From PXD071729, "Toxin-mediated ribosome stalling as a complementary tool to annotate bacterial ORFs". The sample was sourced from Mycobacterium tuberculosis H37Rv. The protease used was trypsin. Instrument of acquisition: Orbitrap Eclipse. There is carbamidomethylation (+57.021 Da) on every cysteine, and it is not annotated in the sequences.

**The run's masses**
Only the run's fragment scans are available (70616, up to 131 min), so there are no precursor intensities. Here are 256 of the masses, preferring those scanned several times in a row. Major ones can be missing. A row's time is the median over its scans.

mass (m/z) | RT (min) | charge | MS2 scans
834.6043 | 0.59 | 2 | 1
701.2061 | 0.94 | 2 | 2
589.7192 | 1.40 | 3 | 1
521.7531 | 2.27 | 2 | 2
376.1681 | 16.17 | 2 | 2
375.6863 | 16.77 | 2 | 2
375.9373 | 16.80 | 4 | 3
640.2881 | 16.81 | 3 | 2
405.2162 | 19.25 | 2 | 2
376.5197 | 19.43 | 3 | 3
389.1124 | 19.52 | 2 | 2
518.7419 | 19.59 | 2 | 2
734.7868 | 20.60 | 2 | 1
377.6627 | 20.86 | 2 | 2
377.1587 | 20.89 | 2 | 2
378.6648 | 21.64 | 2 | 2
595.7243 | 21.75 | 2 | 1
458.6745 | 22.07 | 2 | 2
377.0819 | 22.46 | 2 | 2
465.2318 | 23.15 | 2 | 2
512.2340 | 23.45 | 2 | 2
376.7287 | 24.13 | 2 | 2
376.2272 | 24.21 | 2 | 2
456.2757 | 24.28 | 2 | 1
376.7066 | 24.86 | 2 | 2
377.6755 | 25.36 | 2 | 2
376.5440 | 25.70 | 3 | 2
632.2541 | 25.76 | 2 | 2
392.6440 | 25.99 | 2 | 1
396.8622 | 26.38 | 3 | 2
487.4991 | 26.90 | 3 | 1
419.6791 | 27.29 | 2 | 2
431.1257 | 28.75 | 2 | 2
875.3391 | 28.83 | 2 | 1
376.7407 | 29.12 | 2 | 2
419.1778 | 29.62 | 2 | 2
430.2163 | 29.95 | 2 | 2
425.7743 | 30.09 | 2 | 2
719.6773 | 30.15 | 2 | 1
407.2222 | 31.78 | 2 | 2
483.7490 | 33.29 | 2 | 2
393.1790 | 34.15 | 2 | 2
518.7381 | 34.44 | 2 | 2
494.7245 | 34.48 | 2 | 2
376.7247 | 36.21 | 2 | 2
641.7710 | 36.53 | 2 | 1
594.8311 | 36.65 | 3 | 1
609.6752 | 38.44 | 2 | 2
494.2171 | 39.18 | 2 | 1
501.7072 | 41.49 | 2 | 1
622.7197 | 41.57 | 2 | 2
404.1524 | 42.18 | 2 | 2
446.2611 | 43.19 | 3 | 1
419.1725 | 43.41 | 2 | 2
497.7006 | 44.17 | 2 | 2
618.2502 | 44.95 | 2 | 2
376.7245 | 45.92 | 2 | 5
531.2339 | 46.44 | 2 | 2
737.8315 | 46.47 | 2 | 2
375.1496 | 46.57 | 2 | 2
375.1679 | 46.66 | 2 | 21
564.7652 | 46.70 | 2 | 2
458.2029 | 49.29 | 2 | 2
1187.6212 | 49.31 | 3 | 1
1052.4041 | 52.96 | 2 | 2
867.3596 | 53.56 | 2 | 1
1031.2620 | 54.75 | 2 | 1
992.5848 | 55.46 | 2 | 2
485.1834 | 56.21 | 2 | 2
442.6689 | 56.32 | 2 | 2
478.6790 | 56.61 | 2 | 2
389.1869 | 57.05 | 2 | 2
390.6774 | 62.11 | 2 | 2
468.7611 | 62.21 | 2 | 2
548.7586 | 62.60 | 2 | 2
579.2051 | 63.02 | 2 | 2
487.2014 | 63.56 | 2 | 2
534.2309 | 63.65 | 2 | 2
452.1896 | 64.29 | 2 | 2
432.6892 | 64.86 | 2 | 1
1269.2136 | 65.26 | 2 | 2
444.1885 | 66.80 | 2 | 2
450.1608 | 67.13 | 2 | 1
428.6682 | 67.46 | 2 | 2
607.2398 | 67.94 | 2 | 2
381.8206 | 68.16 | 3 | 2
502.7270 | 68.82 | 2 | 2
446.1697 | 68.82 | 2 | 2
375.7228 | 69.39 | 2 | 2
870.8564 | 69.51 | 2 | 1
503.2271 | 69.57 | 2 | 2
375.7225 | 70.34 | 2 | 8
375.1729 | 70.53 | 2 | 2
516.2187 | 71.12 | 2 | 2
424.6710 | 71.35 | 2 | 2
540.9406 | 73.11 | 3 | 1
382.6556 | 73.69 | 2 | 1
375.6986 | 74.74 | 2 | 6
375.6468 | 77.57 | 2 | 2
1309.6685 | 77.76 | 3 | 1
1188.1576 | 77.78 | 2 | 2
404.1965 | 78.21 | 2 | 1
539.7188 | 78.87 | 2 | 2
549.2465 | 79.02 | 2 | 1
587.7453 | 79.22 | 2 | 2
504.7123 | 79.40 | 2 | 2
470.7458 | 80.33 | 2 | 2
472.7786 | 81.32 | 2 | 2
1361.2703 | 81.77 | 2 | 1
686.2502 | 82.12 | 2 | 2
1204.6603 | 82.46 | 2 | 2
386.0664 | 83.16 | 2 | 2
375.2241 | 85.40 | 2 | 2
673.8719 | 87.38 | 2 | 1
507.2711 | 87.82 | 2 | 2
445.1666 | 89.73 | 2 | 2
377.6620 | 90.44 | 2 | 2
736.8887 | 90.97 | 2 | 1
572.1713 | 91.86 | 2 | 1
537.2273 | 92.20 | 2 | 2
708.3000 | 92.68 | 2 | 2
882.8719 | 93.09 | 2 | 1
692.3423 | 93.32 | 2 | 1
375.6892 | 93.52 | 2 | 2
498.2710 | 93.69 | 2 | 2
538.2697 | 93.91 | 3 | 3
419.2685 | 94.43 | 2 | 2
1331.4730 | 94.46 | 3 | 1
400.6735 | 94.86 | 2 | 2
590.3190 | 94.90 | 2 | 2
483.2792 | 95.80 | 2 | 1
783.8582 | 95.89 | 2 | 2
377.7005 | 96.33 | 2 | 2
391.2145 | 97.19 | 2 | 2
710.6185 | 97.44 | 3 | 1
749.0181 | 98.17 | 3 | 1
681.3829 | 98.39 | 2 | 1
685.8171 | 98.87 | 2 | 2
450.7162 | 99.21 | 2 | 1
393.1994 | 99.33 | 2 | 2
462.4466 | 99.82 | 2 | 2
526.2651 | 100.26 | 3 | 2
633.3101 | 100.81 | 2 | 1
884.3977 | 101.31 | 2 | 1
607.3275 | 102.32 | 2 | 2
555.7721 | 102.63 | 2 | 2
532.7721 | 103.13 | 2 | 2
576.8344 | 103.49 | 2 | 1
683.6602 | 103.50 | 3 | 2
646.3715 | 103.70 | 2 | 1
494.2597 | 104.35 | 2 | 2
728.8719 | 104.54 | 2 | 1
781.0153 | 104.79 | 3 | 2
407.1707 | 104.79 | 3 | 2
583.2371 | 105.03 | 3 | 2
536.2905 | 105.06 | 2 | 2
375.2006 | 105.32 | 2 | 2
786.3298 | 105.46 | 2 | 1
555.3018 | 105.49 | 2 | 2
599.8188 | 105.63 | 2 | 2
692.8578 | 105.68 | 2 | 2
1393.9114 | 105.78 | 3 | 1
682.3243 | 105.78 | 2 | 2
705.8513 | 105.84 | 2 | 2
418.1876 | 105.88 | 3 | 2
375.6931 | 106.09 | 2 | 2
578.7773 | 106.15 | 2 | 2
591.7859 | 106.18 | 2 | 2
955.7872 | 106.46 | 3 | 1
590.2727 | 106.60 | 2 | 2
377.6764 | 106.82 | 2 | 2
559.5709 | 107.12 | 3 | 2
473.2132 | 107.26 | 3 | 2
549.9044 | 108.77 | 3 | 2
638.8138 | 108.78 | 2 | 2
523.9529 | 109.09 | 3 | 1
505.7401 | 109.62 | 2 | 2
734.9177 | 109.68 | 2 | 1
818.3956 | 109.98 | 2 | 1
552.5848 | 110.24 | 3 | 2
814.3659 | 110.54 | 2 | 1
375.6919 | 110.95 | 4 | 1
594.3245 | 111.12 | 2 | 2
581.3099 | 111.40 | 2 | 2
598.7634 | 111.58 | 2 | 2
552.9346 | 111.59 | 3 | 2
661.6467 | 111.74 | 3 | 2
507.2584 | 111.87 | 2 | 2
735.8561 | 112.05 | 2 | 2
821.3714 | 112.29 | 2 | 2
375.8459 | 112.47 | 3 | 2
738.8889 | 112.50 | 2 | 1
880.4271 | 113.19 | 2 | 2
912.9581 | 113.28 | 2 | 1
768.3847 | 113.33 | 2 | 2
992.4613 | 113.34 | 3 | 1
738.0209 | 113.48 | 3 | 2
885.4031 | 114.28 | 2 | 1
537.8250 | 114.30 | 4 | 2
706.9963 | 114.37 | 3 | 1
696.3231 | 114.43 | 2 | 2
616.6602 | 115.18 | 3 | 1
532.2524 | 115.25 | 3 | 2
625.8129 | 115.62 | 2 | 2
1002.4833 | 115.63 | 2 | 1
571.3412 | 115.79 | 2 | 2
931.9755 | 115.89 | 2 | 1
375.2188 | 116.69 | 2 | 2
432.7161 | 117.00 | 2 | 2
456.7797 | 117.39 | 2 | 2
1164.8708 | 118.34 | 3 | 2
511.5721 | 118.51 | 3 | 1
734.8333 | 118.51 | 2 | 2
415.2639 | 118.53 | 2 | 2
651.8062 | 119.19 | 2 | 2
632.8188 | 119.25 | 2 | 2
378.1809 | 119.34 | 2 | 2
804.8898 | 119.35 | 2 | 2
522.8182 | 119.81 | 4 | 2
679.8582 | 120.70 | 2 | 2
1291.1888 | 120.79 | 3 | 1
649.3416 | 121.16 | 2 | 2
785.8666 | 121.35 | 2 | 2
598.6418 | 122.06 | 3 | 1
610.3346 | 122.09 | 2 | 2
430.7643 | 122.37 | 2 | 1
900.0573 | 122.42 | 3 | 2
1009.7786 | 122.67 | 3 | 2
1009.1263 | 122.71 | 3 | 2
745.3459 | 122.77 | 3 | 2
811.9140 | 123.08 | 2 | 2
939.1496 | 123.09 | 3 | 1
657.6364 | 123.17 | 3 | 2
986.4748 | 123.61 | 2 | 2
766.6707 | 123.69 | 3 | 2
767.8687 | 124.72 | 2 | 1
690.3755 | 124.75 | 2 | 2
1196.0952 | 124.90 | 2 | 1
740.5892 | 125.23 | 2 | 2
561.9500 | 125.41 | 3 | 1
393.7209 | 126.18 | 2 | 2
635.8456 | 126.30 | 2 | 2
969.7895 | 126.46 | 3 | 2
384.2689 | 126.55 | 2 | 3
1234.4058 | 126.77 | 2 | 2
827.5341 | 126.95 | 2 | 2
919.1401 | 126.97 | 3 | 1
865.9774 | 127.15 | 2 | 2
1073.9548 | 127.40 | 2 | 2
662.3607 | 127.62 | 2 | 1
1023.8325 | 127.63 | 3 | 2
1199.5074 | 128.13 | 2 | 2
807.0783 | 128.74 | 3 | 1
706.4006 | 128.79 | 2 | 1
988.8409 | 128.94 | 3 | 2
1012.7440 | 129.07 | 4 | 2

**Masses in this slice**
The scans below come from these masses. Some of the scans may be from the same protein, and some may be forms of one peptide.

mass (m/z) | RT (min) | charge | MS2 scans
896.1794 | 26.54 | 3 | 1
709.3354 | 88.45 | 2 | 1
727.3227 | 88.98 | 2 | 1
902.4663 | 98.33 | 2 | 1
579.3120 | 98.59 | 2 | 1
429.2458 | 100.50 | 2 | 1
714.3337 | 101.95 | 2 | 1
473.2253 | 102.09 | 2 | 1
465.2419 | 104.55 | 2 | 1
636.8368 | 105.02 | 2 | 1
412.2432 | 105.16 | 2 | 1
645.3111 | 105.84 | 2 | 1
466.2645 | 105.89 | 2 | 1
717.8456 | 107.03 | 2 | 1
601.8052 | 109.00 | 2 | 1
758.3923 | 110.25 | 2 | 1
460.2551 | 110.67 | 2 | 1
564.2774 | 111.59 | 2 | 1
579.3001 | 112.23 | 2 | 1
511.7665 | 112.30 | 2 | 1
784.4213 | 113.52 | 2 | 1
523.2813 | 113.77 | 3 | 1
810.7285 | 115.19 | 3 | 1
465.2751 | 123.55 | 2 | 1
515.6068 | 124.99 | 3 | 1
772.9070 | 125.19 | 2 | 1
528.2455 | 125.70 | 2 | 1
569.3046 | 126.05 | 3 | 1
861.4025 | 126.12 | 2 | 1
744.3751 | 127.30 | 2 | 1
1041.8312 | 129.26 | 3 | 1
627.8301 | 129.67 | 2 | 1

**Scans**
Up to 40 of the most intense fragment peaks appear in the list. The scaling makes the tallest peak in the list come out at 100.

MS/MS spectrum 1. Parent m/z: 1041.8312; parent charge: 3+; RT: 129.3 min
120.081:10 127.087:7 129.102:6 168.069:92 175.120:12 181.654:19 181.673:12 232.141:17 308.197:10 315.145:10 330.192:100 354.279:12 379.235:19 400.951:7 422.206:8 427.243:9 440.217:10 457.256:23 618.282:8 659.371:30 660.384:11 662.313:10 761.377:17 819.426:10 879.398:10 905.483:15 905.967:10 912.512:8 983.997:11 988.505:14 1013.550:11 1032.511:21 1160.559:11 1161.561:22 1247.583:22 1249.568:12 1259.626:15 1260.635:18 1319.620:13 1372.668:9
Identified fragments:
- y13, 1247.583
- y12 isotope, 1161.561
- y7, 761.377
- y2, 232.141
- y19++, 905.483
- y10, 988.505
- y1, 175.120
- y12, 1160.559
- y6, 662.313
- b2, 315.145
- y8-NH3++, 422.206
Top candidate: WQAVM[Oxidation]MNNYGTPPIALASGDGAVVTDVDGR isolated at M+2 (prob. 0.50); WQAVMM[Oxidation]NNYGTPPIALASGDGAVVTDVDGR isolated at M+2 (prob. 0.40)
The fragments leave the site open.
From: Acetylornithine aminotransferase (argD, P9WPZ7)

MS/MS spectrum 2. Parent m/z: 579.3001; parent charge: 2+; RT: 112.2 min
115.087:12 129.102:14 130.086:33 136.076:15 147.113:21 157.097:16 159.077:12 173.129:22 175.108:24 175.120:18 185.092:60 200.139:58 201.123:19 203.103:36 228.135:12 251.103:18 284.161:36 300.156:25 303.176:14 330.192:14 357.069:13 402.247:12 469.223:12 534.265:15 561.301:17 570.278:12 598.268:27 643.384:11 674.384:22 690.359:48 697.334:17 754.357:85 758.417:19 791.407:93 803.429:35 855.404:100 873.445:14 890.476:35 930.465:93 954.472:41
Identified fragments:
- y9, 930.465
- a2, 200.139
- y7, 758.417
- y1, 175.120
- y3, 303.176
- y8, 873.445
- b2, 228.135
- y4, 402.247
- y6, 643.384
Top candidate: NLGDDLQVGAR (prob. 0.99)
From: Uncharacterized ABC transporter permease Rv2563 (Rv2563, P9WG15)

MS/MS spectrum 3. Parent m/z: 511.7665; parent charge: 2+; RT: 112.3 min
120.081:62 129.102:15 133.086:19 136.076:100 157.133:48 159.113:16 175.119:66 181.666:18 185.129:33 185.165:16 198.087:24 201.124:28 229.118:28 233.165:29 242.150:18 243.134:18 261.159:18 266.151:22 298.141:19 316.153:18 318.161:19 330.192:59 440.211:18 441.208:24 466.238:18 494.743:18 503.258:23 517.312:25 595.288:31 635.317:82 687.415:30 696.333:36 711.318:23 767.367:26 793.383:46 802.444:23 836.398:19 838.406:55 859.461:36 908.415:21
Identified fragments:
- y1, 175.119
- F immonium, 120.081
- y8, 838.406
- a2, 157.133
- y6, 696.333
- b2, 185.129
- y5, 595.288
- y7, 767.367
- precursor-NH3++, 503.258
- y5++, 298.141
- y4, 466.238
Top candidate: ALAATEFSGR (prob. 0.99)
From: Ribonuclease Z (rnz, P9WGZ5)

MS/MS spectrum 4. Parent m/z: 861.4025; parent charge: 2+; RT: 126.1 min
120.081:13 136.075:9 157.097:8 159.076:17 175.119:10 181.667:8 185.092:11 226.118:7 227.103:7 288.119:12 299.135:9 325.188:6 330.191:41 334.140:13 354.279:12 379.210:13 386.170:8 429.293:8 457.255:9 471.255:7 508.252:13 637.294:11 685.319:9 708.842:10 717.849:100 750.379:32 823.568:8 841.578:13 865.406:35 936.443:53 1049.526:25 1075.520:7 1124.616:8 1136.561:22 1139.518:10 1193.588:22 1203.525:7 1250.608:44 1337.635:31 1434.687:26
Identified fragments:
- y14++, 717.849
- y8, 936.443
- y12, 1250.608
- y7, 865.406
- y6, 750.379
- y13, 1337.635
- y14, 1434.687
- y9, 1049.526
- y10, 1136.561
- y11, 1193.588
- b2, 159.076
- F immonium, 120.081
- internal-EFG, 334.140
- y4, 508.252
- y3, 379.210
- b3, 288.119
- y5, 637.294
- internal-PS, 185.092
- y14-H2O++, 708.842
- y1, 175.119
- internal-PSGG, 299.135
- internal-PSGGS, 386.170
- internal-PS-CO, 157.097
- internal-EP, 227.103
Top candidate: TGEPSGGSLADLEEFGR (prob. 0.99)
From: Uncharacterized protein Rv2067c (Rv2067c, P9WLL9) (or a close relative)

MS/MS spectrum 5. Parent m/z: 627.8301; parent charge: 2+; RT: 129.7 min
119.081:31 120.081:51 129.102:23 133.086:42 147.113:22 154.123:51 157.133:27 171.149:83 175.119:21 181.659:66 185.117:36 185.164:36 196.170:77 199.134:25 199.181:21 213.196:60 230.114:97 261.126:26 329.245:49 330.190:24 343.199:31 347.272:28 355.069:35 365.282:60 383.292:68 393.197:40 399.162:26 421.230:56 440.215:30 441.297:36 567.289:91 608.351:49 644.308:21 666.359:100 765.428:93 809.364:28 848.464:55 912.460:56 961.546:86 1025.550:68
Identified fragments:
- y6, 666.359
- b2, 230.114
- y7, 765.428
- y5, 567.289
- y9-CH4SO, 961.546
- y9, 1025.550
- y8, 912.460
- y8-CH4SO, 848.464
- F immonium, 120.081
- b3, 343.199
- y1, 175.119
Top candidate: TQLM[Oxidation]VVSFTGR (prob. 0.99)
From: Conserved protein (Rv0580c, O53777)

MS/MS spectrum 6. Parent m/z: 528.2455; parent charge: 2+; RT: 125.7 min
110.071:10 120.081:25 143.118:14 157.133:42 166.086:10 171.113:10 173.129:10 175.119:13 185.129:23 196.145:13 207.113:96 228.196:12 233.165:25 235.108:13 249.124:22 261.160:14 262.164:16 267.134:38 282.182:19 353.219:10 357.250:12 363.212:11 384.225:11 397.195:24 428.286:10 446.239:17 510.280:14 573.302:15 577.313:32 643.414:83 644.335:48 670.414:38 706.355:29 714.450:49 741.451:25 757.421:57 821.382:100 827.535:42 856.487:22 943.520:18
Identified fragments:
- y7, 821.382
- a2, 207.113
- y5, 577.313
- y6, 706.355
- F immonium, 120.081
- y1, 175.119
- b2, 235.108
Top candidate: SFDESMALR (prob. 0.99)
From: Ferredoxin reductase (Rv0688, P95034)
Probably co-isolated: LSVLAERPAT (2+, m/z 528.81): y5 573.302, y6 644.335, y7 757.421, y8 856.487, y9 943.520

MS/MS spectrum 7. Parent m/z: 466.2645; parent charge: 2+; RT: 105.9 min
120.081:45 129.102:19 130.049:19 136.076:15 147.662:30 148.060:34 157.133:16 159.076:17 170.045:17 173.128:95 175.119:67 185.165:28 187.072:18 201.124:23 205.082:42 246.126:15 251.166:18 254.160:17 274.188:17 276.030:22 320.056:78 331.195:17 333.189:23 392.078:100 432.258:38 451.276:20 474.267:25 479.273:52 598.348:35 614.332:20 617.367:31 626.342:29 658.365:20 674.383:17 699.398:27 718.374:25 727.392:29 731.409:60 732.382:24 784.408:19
Identified fragments:
- y1, 175.119
- y4, 474.267
- b2, 159.076
- y6, 674.383
- y2, 274.188
Top candidate: TGVTVAEVR (prob. 0.90)
From: Ferredoxin reductase (Rv0688, P95034)
Probably co-isolated: RPPQFTGE (2+, m/z 466.24): y1 148.060, y2 205.082, b2 254.160, b4 479.273, b5 626.342, b6 727.392, b7 784.408

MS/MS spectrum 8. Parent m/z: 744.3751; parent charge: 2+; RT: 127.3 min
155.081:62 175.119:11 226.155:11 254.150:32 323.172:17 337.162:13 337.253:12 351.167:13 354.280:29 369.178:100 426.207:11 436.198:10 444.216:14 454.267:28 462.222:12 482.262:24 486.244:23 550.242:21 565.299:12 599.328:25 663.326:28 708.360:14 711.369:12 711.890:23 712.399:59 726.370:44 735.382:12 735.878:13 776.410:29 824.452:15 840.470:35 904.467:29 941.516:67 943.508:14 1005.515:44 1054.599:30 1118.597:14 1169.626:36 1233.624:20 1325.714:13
Identified fragments:
- precursor-H2O++ isotope, 735.878
- precursor-H2O++, 735.382
Top candidate: LCTPGFGPIGVCIP (prob. 0.60)
From: Probable membrane protein (Rv1004c, O05589), if the peptide is right

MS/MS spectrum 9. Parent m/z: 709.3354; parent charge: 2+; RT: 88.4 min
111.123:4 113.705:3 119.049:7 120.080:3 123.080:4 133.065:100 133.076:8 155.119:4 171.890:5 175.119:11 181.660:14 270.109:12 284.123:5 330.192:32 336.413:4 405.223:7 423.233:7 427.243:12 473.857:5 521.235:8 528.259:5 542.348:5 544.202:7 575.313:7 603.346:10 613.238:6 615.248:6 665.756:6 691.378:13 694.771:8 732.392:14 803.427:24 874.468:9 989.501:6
Identified fragments:
- y7, 803.427
- y6, 732.392
- internal-GPD, 270.109
- y1, 175.119
- y5, 603.346
- y8, 874.468
- b5, 544.202
- y9, 989.501
- b6, 615.248
- internal-PDA, 284.123
Top candidate: [Gln->pyro-Glu]-QYGPDAAELDVTR (prob. 0.99)
From: Cytochrome P450 130 (cyp130, P9WPN5)

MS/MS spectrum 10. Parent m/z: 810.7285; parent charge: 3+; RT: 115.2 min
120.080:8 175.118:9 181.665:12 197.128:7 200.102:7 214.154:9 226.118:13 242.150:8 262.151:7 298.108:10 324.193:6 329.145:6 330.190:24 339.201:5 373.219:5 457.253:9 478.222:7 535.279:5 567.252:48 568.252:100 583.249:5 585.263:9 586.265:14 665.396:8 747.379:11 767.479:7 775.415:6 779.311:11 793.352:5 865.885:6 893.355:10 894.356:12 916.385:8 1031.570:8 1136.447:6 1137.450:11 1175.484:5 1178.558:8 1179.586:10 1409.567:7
Identified fragments:
- y8 isotope, 894.356
- y10 isotope, 1137.450
- y7, 779.311
- y8, 893.355
- y1, 175.118
- a2, 214.154
- b7-H2O, 665.396
- b2, 242.150
- y2, 262.151
- y4, 478.222
- y10, 1136.447
- b3-NH3, 324.193
Top candidate: QIVVATAPQIGNTGWNGEDSESR isolated at M+1 (prob. 0.90)
From: Carbamoyl phosphate synthase small chain (carA, P9WPK5)

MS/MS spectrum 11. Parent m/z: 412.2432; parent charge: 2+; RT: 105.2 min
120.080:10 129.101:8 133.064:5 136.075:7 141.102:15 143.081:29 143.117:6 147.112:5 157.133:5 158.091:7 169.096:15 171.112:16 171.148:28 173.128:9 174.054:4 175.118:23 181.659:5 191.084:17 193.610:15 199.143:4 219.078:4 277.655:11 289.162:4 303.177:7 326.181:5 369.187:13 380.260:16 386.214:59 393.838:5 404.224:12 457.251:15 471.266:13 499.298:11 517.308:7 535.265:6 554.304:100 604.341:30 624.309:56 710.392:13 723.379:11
Identified fragments:
- y6, 554.304
- y4, 386.214
- y1, 175.118
- b2, 171.112
- y5, 457.251
- y4++, 193.610
- internal-PA, 169.096
- internal-PA-CO, 141.102
- y4-NH3, 369.187
- y8, 710.392
- y6++, 277.655
- b6-H2O, 517.308
- y1-NH3, 158.091
- a2, 143.117
- y3, 289.162
Top candidate: IGVPAPGGR (prob. 0.99)
From: Putative diacyglycerol O-acyltransferase Rv1425 (Rv1425, P9WKC1)

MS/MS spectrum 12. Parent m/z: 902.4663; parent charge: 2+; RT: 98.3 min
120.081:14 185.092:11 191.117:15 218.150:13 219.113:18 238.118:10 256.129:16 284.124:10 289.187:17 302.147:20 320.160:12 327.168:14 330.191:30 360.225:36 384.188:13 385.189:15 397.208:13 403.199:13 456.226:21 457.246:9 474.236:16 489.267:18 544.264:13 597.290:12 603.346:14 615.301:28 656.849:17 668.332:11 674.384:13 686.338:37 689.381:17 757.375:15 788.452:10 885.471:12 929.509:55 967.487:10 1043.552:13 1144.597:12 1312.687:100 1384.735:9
Identified fragments:
- y14, 1312.687
- y10, 929.509
- b3-H2O, 302.147
- b2, 219.113
- y14++, 656.849
- b5-H2O, 474.236
- internal-PAS, 256.129
- a2, 191.117
- F immonium, 120.081
- internal-PASA, 327.168
- y6, 603.346
- b4-H2O, 403.199
- y11, 1043.552
- y2, 218.150
- internal-PATN, 384.188
- y7, 674.384
- b3, 320.160
- y12, 1144.597
- internal-PAS-H2O, 238.118
Top candidate: FATTAPATNPASASAVQAK (prob. 0.99)
From: Medium/long-chain-fatty-acid--CoA ligase FadD6 (fadD6, O05307)

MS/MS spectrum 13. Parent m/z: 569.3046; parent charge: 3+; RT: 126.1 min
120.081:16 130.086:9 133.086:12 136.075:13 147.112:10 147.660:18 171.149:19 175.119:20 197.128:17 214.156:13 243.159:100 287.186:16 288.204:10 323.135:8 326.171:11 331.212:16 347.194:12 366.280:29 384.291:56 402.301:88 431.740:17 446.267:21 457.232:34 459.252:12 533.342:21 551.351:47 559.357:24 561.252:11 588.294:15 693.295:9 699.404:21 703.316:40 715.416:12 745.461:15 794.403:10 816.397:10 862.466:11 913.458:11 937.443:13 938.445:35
Identified fragments:
- y5, 559.357
- y4, 446.267
- y1, 175.119
- y7, 745.461
Top candidate: ISVM[Oxidation]GGEQAASVLATVR isolated at M+1 (prob. 0.75)
From: Biotin-dependent 3-methylcrotonyl-coenzyme A carboxylase beta1 subunit (accD1, I6YDK7), if the peptide is right

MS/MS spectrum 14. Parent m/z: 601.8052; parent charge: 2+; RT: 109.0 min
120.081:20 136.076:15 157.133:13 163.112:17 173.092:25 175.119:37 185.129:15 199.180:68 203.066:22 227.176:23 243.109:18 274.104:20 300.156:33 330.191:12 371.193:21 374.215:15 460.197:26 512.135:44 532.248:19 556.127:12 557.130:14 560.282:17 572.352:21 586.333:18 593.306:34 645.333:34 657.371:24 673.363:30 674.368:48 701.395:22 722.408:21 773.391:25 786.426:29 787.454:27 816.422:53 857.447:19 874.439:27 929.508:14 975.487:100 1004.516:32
Identified fragments:
- y7, 816.422
- y1, 175.119
- b2, 203.066
- y6, 701.395
- y5, 572.352
- b3, 274.104
- y8, 929.508
Top candidate: SDALDEGLVQR (prob. 0.99)
From: NAD(+) phosphorylase MbcT (mbcT, P9WLP9)
Probably co-isolated: LITTQLNNER (2+, m/z 601.33): b2 227.176, y4 532.248, y5 645.333, y6 773.391, y7 874.439, y8 975.487

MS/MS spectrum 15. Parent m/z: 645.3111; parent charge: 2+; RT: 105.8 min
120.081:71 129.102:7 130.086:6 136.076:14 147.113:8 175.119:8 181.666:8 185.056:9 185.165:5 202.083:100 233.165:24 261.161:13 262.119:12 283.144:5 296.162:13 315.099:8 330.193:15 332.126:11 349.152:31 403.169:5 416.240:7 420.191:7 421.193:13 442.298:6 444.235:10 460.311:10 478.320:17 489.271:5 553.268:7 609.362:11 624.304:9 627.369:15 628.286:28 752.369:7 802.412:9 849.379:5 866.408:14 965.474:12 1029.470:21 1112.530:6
Identified fragments:
- F immonium, 120.081
- a2, 233.165
- y9, 1029.470
- y8, 866.408
- Y immonium, 136.076
- b2, 261.161
- y9-CH4SO, 965.474
- y6, 624.304
- y8-CH4SO, 802.412
- y1, 147.113
- y1-H2O, 129.102
- y7, 752.369
- y5, 553.268
- y1-NH3, 130.086
- y5-CH4SO, 489.271
- y8-NH3, 849.379
Top candidate: IFYNQATM[Oxidation]SAK (prob. 0.99)
From: Biotin-dependent 3-methylcrotonyl-coenzyme A carboxylase beta1 subunit (accD1, I6YDK7)

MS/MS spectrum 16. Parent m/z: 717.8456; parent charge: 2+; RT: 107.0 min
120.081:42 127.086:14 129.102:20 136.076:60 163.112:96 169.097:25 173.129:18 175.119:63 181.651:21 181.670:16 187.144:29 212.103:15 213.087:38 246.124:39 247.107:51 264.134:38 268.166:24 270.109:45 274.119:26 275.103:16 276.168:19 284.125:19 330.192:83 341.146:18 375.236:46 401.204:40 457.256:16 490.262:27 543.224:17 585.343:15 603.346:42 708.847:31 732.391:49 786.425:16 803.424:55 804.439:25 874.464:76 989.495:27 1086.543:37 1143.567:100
Against scan 9, this peptide measures about 17.02 Da heavier. Recurring here: scan 9's y1, y5, y6, y7, y8 and y9.
Identified fragments:
- y11, 1143.567
- y8, 874.464
- y1, 175.119
- Y immonium, 136.076
- y7, 803.424
- y6, 732.391
- y3, 375.236
- internal-GPD, 270.109
- y5, 603.346
- internal-PD, 213.087
- a2, 264.134
- y10, 1086.543
- precursor-H2O++, 708.847
- y9, 989.495
- y4, 490.262
- b2-H2O, 274.119
- y2, 276.168
- internal-PDA, 284.125
- internal-GPDA, 341.146
- b5-H2O, 543.224
- b2-NH3, 275.103
Top candidate: QYGPDAAELDVTR (prob. 0.99)
From: Cytochrome P450 130 (cyp130, P9WPN5)

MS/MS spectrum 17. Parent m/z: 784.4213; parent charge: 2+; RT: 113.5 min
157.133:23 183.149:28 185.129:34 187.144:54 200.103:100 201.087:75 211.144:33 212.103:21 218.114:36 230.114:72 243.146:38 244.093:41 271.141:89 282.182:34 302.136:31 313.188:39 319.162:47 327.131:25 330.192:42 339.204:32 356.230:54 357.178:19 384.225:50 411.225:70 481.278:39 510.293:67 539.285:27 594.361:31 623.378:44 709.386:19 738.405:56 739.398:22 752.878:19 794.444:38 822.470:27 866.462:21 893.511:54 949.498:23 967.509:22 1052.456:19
Identified fragments:
- y2-H2O, 200.103
- internal-AAGA, 271.141
- y2-NH3, 201.087
- internal-PIAE, 411.225
- internal-PIAEV, 510.293
- a5, 356.230
- b10, 893.511
- b5, 384.225
- y3, 319.162
- internal-PIAEVL, 623.378
- b4, 313.188
- b6, 481.278
- b9, 794.444
- y2, 218.114
- internal-API, 282.182
- b2, 185.129
- internal-GAPI, 339.204
- b7, 594.361
- y3-NH3, 302.136
- a2, 157.133
- internal-LDQ, 357.178
Top candidate: IAAGAPIAEVLDQTQA (prob. 0.99)
From: Ferredoxin reductase (Rv0688, P95034)

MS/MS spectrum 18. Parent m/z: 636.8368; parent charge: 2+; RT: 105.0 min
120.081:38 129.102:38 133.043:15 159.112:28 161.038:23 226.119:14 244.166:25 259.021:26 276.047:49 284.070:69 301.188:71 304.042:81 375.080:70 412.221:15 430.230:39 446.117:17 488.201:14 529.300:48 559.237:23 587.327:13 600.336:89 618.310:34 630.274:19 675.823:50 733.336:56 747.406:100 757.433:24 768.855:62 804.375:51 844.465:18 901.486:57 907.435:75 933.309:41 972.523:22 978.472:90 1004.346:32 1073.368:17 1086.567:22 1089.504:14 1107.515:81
Identified fragments:
- y9, 901.486
- a2, 159.112
- y7, 757.433
- y11, 1086.567
- y10, 972.523
- y8, 844.465
- y5, 587.327
Top candidate: SVNAGSGINNALR (prob. 0.90)
From: PE family protein (PPE60, A0A0U0QNM7)

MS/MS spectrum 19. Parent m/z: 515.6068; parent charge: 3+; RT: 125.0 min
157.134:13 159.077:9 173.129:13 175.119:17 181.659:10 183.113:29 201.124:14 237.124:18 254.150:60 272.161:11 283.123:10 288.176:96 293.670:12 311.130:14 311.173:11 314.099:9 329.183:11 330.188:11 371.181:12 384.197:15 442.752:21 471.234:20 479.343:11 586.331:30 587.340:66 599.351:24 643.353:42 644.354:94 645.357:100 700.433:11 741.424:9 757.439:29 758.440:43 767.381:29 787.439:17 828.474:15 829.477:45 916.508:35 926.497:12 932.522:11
Identified fragments:
- y5, 599.351
- y1, 175.119
- y9, 926.497
- a2, 159.077
- y7, 741.424
Top candidate: DAGYLVNAAAPDVIR (prob. 0.90)
From: Acetylornithine aminotransferase (argD, P9WPZ7)

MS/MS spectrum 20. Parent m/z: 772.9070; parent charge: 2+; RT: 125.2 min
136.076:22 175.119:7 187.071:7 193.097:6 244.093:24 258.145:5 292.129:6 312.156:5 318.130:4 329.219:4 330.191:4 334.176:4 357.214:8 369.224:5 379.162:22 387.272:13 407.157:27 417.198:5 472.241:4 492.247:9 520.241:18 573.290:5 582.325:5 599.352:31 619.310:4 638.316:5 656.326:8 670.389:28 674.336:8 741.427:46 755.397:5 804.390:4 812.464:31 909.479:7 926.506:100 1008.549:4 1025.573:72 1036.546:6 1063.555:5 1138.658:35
Same neutral mass as scan 19, in a different charge state and at about the same time. Recurring here: scan 19's y1, y5, y7 and y9.
Identified fragments:
- y9, 926.506
- y10, 1025.573
- y7, 741.427
- y11, 1138.658
- y8, 812.464
- y5, 599.352
- y6, 670.389
- b4, 407.157
- b3, 244.093
- Y immonium, 136.076
- a4, 379.162
- b5, 520.241
- y3, 387.272
- a5, 492.247
- y1, 175.119
- y9-NH3, 909.479
- b2, 187.071
- internal-AGY, 292.129
- y5-NH3, 582.325
- internal-PDV, 312.156
- internal-GYL, 334.176
- b8, 804.390
- y10-NH3, 1008.549
- b6, 619.310
Top candidate: DAGYLVNAAAPDVIR (prob. 0.99)
From: Acetylornithine aminotransferase (argD, P9WPZ7)

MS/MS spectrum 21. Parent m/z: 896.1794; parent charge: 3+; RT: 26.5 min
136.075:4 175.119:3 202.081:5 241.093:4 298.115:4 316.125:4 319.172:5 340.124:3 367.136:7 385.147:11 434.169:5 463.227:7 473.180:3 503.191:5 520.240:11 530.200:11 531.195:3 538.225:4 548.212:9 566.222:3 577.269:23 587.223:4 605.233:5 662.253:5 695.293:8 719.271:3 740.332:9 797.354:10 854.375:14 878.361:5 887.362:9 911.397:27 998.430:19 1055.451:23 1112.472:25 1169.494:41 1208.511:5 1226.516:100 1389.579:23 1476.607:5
Identified fragments: no ion series assigned
Top candidate: not identified

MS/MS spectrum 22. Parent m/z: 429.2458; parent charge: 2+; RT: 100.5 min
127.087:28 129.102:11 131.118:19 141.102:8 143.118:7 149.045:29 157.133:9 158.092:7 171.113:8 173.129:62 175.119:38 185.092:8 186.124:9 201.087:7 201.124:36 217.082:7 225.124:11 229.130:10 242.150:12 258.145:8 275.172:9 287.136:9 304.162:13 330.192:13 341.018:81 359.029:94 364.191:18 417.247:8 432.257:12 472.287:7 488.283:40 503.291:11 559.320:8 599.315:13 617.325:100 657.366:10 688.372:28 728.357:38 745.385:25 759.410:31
Identified fragments:
- a2, 173.129
- y1, 175.119
- b2, 201.124
- y2-NH3, 229.130
- y6, 657.366
- y1-NH3, 158.092
Top candidate: VTNPISAR (prob. 0.85)
From: Uncharacterized protein (ERS007657_00469, A0A654ZX94)

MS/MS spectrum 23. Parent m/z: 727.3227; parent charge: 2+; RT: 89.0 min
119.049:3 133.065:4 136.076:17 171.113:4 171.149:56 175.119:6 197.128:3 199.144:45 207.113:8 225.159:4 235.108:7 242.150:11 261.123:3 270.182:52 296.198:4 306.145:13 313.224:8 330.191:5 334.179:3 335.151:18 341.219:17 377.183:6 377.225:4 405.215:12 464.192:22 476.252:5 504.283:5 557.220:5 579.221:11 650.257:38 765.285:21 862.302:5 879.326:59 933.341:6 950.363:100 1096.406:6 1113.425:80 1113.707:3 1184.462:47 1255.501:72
Identified fragments:
- y8, 950.363
- y9, 1113.425
- y11, 1255.501
- y7, 879.326
- a2, 171.149
- b3, 270.182
- y10, 1184.462
- b2, 199.144
- y5, 650.257
- y3, 464.192
- y6, 765.285
- y2, 335.151
- Y immonium, 136.076
- b4, 341.219
- internal-AAY, 306.145
- internal-VAAY, 405.215
- internal-VAA, 242.150
- y4, 579.221
- a4, 313.224
- internal-AY-CO, 207.113
- internal-AY, 235.108
- internal-AAYA, 377.183
- y1, 175.119
- y9-NH3, 1096.406
- y8-NH3, 933.341
- y7-NH3, 862.302
- b5, 504.283
- y9++, 557.220
- internal-VA, 171.113
Top candidate: VVAAYANDADECR (prob. 0.99)
From: Uncharacterized protein (Rv3489, I6YC91)

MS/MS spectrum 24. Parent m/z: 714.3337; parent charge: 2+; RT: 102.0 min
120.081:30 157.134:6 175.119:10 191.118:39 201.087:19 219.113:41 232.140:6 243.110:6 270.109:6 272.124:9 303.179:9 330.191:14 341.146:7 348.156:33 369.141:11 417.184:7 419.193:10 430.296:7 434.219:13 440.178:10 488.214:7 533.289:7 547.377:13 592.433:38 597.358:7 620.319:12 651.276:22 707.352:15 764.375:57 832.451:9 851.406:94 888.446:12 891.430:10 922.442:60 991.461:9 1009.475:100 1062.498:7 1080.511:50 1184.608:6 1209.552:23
Identified fragments:
- y11, 1009.475
- y9, 851.406
- y10, 922.442
- y8, 764.375
- y12, 1080.511
- b2, 219.113
- a2, 191.118
- b3, 348.156
- F immonium, 120.081
- y13, 1209.552
- internal-AE, 201.087
- y7, 707.352
- y4, 434.219
- y6, 620.319
- y1, 175.119
- b4, 419.193
- internal-AEA, 272.124
- y3, 303.179
- y11-H2O, 991.461
- b5-H2O, 488.214
- y5, 533.289
- y12-H2O, 1062.498
- y2, 232.140
Top candidate: FAEASASGSSVMAGR (prob. 0.99)
From: Possible SOJ/para-related protein (Rv3213c, O05853)

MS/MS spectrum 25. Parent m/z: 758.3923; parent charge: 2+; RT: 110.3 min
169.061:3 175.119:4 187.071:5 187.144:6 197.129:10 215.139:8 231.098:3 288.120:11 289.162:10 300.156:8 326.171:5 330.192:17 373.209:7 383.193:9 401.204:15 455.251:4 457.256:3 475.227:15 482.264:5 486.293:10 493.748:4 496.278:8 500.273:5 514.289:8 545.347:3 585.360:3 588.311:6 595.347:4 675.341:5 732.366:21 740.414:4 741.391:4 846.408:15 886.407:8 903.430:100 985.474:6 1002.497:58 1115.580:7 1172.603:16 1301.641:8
Identified fragments:
- y10, 903.430
- y11, 1002.497
- y8, 732.366
- y13, 1172.603
- y5, 475.227
- b4, 401.204
- y9, 846.408
- internal-TEG, 288.120
- y3, 289.162
- b2-H2O, 197.129
- a5, 486.293
- b4-H2O, 383.193
- y14, 1301.641
- b2, 215.139
- b5-H2O, 496.278
- internal-EGL, 300.156
- y10-NH3, 886.407
- b5, 514.289
- a4, 373.209
- y12, 1115.580
- a2, 187.144
- y6, 588.311
- y11-NH3, 985.474
- b3-H2O, 326.171
- y7, 675.341
- internal-EG, 187.071
- b6-H2O, 595.347
- y1, 175.119
- internal-TE, 231.098
- internal-EG-H2O, 169.061
Top candidate: LTEGLVGNGSIGEGGR (prob. 0.99)
From: 3-oxoacyl-[acyl-carrier-protein] reductase [NADH] (fabG4, I6Y778)

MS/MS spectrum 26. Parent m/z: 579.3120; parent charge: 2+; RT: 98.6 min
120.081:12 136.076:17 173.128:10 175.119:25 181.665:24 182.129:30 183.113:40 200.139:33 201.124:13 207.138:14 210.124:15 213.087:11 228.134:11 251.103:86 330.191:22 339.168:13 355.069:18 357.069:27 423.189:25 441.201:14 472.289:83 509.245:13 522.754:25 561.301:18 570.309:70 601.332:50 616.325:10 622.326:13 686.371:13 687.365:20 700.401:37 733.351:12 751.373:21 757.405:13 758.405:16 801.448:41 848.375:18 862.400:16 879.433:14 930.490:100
Identified fragments:
- y8, 930.490
- y4, 472.289
- precursor-H2O++, 570.309
- y5, 601.332
- y7, 801.448
- internal-TV-H2O, 183.113
- y6, 700.401
- a2, 200.139
- y1, 175.119
- b2-H2O, 210.124
- b4-NH3, 441.201
- b3-H2O, 339.168
- internal-TV, 201.124
- b2, 228.134
- internal-TV-CO, 173.128
Top candidate: QVETVEPTVR (prob. 0.99)
From: Cytochrome P450 130 (cyp130, P9WPN5)

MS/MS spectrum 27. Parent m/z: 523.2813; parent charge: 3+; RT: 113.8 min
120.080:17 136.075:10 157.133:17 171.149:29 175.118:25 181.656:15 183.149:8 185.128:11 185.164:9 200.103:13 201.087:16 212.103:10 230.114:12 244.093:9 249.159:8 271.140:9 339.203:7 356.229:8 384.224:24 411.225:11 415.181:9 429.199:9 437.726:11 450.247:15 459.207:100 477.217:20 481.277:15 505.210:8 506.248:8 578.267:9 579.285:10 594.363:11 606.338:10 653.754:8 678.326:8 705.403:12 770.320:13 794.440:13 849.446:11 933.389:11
Same neutral mass as scan 17, in a different charge state and at about the same time. Shared peaks include scan 17's b2, b5, b6, b7 and b9.
Identified fragments:
- b5, 384.224
- a2, 157.133
- y2-NH3, 201.087
- b6, 481.277
- b9, 794.440
- y2-H2O, 200.103
- b7, 594.363
- b2, 185.128
- a5, 356.229
Top candidate: IAAGAPIAEVLDQTQA (prob. 0.90)
From: Ferredoxin reductase (Rv0688, P95034)

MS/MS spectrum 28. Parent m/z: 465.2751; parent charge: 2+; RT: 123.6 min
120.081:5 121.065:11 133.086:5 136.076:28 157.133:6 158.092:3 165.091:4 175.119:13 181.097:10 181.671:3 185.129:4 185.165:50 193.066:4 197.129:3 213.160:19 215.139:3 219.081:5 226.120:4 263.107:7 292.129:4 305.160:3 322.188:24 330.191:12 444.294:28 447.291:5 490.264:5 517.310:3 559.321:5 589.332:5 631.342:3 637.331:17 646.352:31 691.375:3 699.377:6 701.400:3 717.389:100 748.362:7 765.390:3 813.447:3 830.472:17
Identified fragments:
- y7, 717.389
- a2, 185.165
- y6, 646.352
- y4, 444.294
- b2, 213.160
- y8, 830.472
- y1, 175.119
- y7-H2O, 699.377
- internal-LA-CO, 157.133
- y5, 559.321
- internal-LA, 185.129
- y8-NH3, 813.447
- y1-NH3, 158.092
Top candidate: VLASDGLVR (prob. 0.99)
From: Acetylornithine aminotransferase (argD, P9WPZ7)

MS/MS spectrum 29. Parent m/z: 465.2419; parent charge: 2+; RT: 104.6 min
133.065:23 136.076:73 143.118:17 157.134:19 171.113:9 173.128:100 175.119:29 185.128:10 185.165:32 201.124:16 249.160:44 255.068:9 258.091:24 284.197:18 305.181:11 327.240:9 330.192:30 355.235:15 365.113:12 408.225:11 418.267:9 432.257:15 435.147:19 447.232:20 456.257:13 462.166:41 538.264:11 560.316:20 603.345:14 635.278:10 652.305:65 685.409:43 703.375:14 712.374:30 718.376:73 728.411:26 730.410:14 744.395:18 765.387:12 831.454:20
Identified fragments:
- y4, 462.166
- b3, 284.197
- a2, 143.118
- b4, 355.235
- y3, 365.113
- a4, 327.240
- b2, 171.113
Top candidate: GLIALPCGE (prob. 0.90)
From: 5-formyltetrahydrofolate cyclo-ligase (Rv0992c, O05575)
Probably co-isolated: VLDGQLGTK (2+, m/z 465.77): y3 305.181, y4 418.267, y6 603.345, y7 718.376, y8 831.454

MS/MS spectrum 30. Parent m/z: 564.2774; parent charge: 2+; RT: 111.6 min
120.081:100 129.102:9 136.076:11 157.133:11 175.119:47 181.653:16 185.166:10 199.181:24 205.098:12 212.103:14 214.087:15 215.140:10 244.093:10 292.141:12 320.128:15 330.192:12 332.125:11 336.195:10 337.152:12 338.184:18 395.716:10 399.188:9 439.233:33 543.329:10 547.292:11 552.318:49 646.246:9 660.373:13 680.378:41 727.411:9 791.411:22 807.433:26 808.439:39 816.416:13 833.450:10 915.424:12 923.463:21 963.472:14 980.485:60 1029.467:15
Identified fragments:
- F immonium, 120.081
- y8, 980.485
- y4, 552.318
- y1, 175.119
- y5, 680.378
- y6, 808.439
- y3, 439.233
- y6-NH3, 791.411
- y7, 923.463
- y2, 338.184
- b3, 320.128
- b2, 205.098
- Y immonium, 136.076
- internal-LT, 215.140
- y6-H2O++, 395.716
- internal-DQ, 244.093
Top candidate: FGDQQLTYR (prob. 0.99)
From: Medium/long-chain-fatty-acid--CoA ligase FadD6 (fadD6, O05307)

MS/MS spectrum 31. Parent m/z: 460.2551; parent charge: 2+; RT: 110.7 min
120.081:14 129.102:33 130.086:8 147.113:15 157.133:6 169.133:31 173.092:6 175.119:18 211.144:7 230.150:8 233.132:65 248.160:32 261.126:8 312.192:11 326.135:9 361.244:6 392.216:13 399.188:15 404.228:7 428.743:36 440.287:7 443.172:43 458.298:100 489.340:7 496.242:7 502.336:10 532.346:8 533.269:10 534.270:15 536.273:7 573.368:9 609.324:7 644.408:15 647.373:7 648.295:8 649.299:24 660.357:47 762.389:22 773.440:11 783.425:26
Identified fragments:
- y1, 175.119
- y6, 644.408
- y7-H2O, 773.440
- y4, 502.336
- y5, 573.368
Top candidate: AGM[Oxidation]AAITLR (prob. 0.90)
From: Medium/long-chain-fatty-acid--CoA ligase FadD6 (fadD6, O05307)

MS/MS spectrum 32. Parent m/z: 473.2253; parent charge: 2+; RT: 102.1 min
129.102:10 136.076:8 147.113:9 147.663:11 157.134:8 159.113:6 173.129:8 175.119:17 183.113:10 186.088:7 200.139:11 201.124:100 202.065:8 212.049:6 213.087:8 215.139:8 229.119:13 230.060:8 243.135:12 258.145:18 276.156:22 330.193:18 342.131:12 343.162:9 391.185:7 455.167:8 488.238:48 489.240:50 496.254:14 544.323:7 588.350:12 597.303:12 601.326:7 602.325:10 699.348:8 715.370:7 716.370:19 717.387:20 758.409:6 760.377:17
Identified fragments:
- y1, 175.119
- y6, 760.377
- y4, 496.254
- y5, 597.303
- Y immonium, 136.076
- b2, 186.088
Top candidate: ANYTFSSR (prob. 0.90)
From: Secreted protein (Rv2253, O53527)
Probably co-isolated: DLNIPDEK (2+, m/z 472.24): y1 147.113, b2 229.119, y2 276.156, b3 343.162, y3 391.185, y4 488.238, y5 601.326, y6 715.370

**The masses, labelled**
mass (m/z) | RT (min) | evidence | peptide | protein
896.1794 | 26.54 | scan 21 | unlabelled | -
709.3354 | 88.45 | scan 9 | [Gln->pyro-Glu]-QYGPDAAELDVTR | cyp130
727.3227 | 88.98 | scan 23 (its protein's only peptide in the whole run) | VVAAYANDADECR | Uncharacterized protein (I6YC91) (rests on one peptide)
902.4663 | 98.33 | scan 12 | FATTAPATNPASASAVQAK | fadD6
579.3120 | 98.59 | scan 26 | QVETVEPTVR | cyp130
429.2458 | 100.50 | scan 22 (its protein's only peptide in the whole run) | VTNPISAR | Uncharacterized protein (A0A654ZX94) (rests on one peptide)
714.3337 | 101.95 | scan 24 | FAEASASGSSVMAGR | Possible SOJ/para-related protein (O05853)
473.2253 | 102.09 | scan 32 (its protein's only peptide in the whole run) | ANYTFSSR | Secreted protein (O53527) (rests on one peptide)
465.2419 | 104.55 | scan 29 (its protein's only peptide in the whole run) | GLIALPCGE | 5-formyltetrahydrofolate cyclo-ligase (O05575) (rests on one peptide)
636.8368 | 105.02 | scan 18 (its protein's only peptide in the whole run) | SVNAGSGINNALR | PPE60 (rests on one peptide)
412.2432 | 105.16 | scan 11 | IGVPAPGGR | Rv1425
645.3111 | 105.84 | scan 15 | IFYNQATM[Oxidation]SAK | accD1
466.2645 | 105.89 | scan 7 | TGVTVAEVR | Ferredoxin reductase (P95034)
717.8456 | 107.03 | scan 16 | QYGPDAAELDVTR | cyp130
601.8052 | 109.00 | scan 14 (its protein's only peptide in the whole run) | SDALDEGLVQR | mbcT (rests on one peptide)
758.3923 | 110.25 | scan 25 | LTEGLVGNGSIGEGGR | fabG4
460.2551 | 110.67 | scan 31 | AGM[Oxidation]AAITLR | fadD6
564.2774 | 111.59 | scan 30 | FGDQQLTYR | fadD6
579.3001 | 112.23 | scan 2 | NLGDDLQVGAR | Rv2563
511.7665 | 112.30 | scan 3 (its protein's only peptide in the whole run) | ALAATEFSGR | rnz (rests on one peptide)
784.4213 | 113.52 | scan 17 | IAAGAPIAEVLDQTQA | Ferredoxin reductase (P95034)
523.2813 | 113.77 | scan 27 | IAAGAPIAEVLDQTQA | Ferredoxin reductase (P95034)
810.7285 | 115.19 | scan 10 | QIVVATAPQIGNTGWNGEDSESR isolated at M+1 | carA
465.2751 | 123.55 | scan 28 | VLASDGLVR | argD
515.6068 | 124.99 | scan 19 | DAGYLVNAAAPDVIR | argD
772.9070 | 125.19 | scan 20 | DAGYLVNAAAPDVIR | argD
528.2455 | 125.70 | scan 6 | SFDESMALR | Ferredoxin reductase (P95034)
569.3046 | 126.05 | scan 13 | ISVM[Oxidation]GGEQAASVLATVR isolated at M+1 (uncertain) | accD1, if the peptide is right
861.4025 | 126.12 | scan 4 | TGEPSGGSLADLEEFGR | Rv2067c (or a close relative)
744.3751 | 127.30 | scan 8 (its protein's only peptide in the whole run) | LCTPGFGPIGVCIP (uncertain) | Probable membrane protein (O05589), if the peptide is right (rests on one peptide)
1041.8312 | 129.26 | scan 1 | WQAVM[Oxidation]MNNYGTPPIALASGDGAVVTDVDGR isolated at M+2 (site uncertain) | argD
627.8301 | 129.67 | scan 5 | TQLM[Oxidation]VVSFTGR | Conserved protein (O53777)

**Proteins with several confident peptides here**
- Scans 1, 19, 20 and 28: 3 peptides of Acetylornithine aminotransferase (argD, P9WPZ7). These scans cover residues 15-44, 299-307 and 356-370 of its 400 residues.
- Scans 6, 7, 17 and 27: 3 peptides of Ferredoxin reductase (Rv0688, P95034). These scans cover residues 140-148, 215-223 and 391-406 of its 406 residues.
- Scans 9, 16 and 26: 2 peptides of Cytochrome P450 130 (cyp130, P9WPN5). These scans cover residues 112-121 and 327-339 of its 405 residues.
- Scans 12, 30 and 31: 3 peptides of Medium/long-chain-fatty-acid--CoA ligase FadD6 (fadD6, O05307). These scans cover residues 68-76, 181-199 and 501-509 of its 597 residues.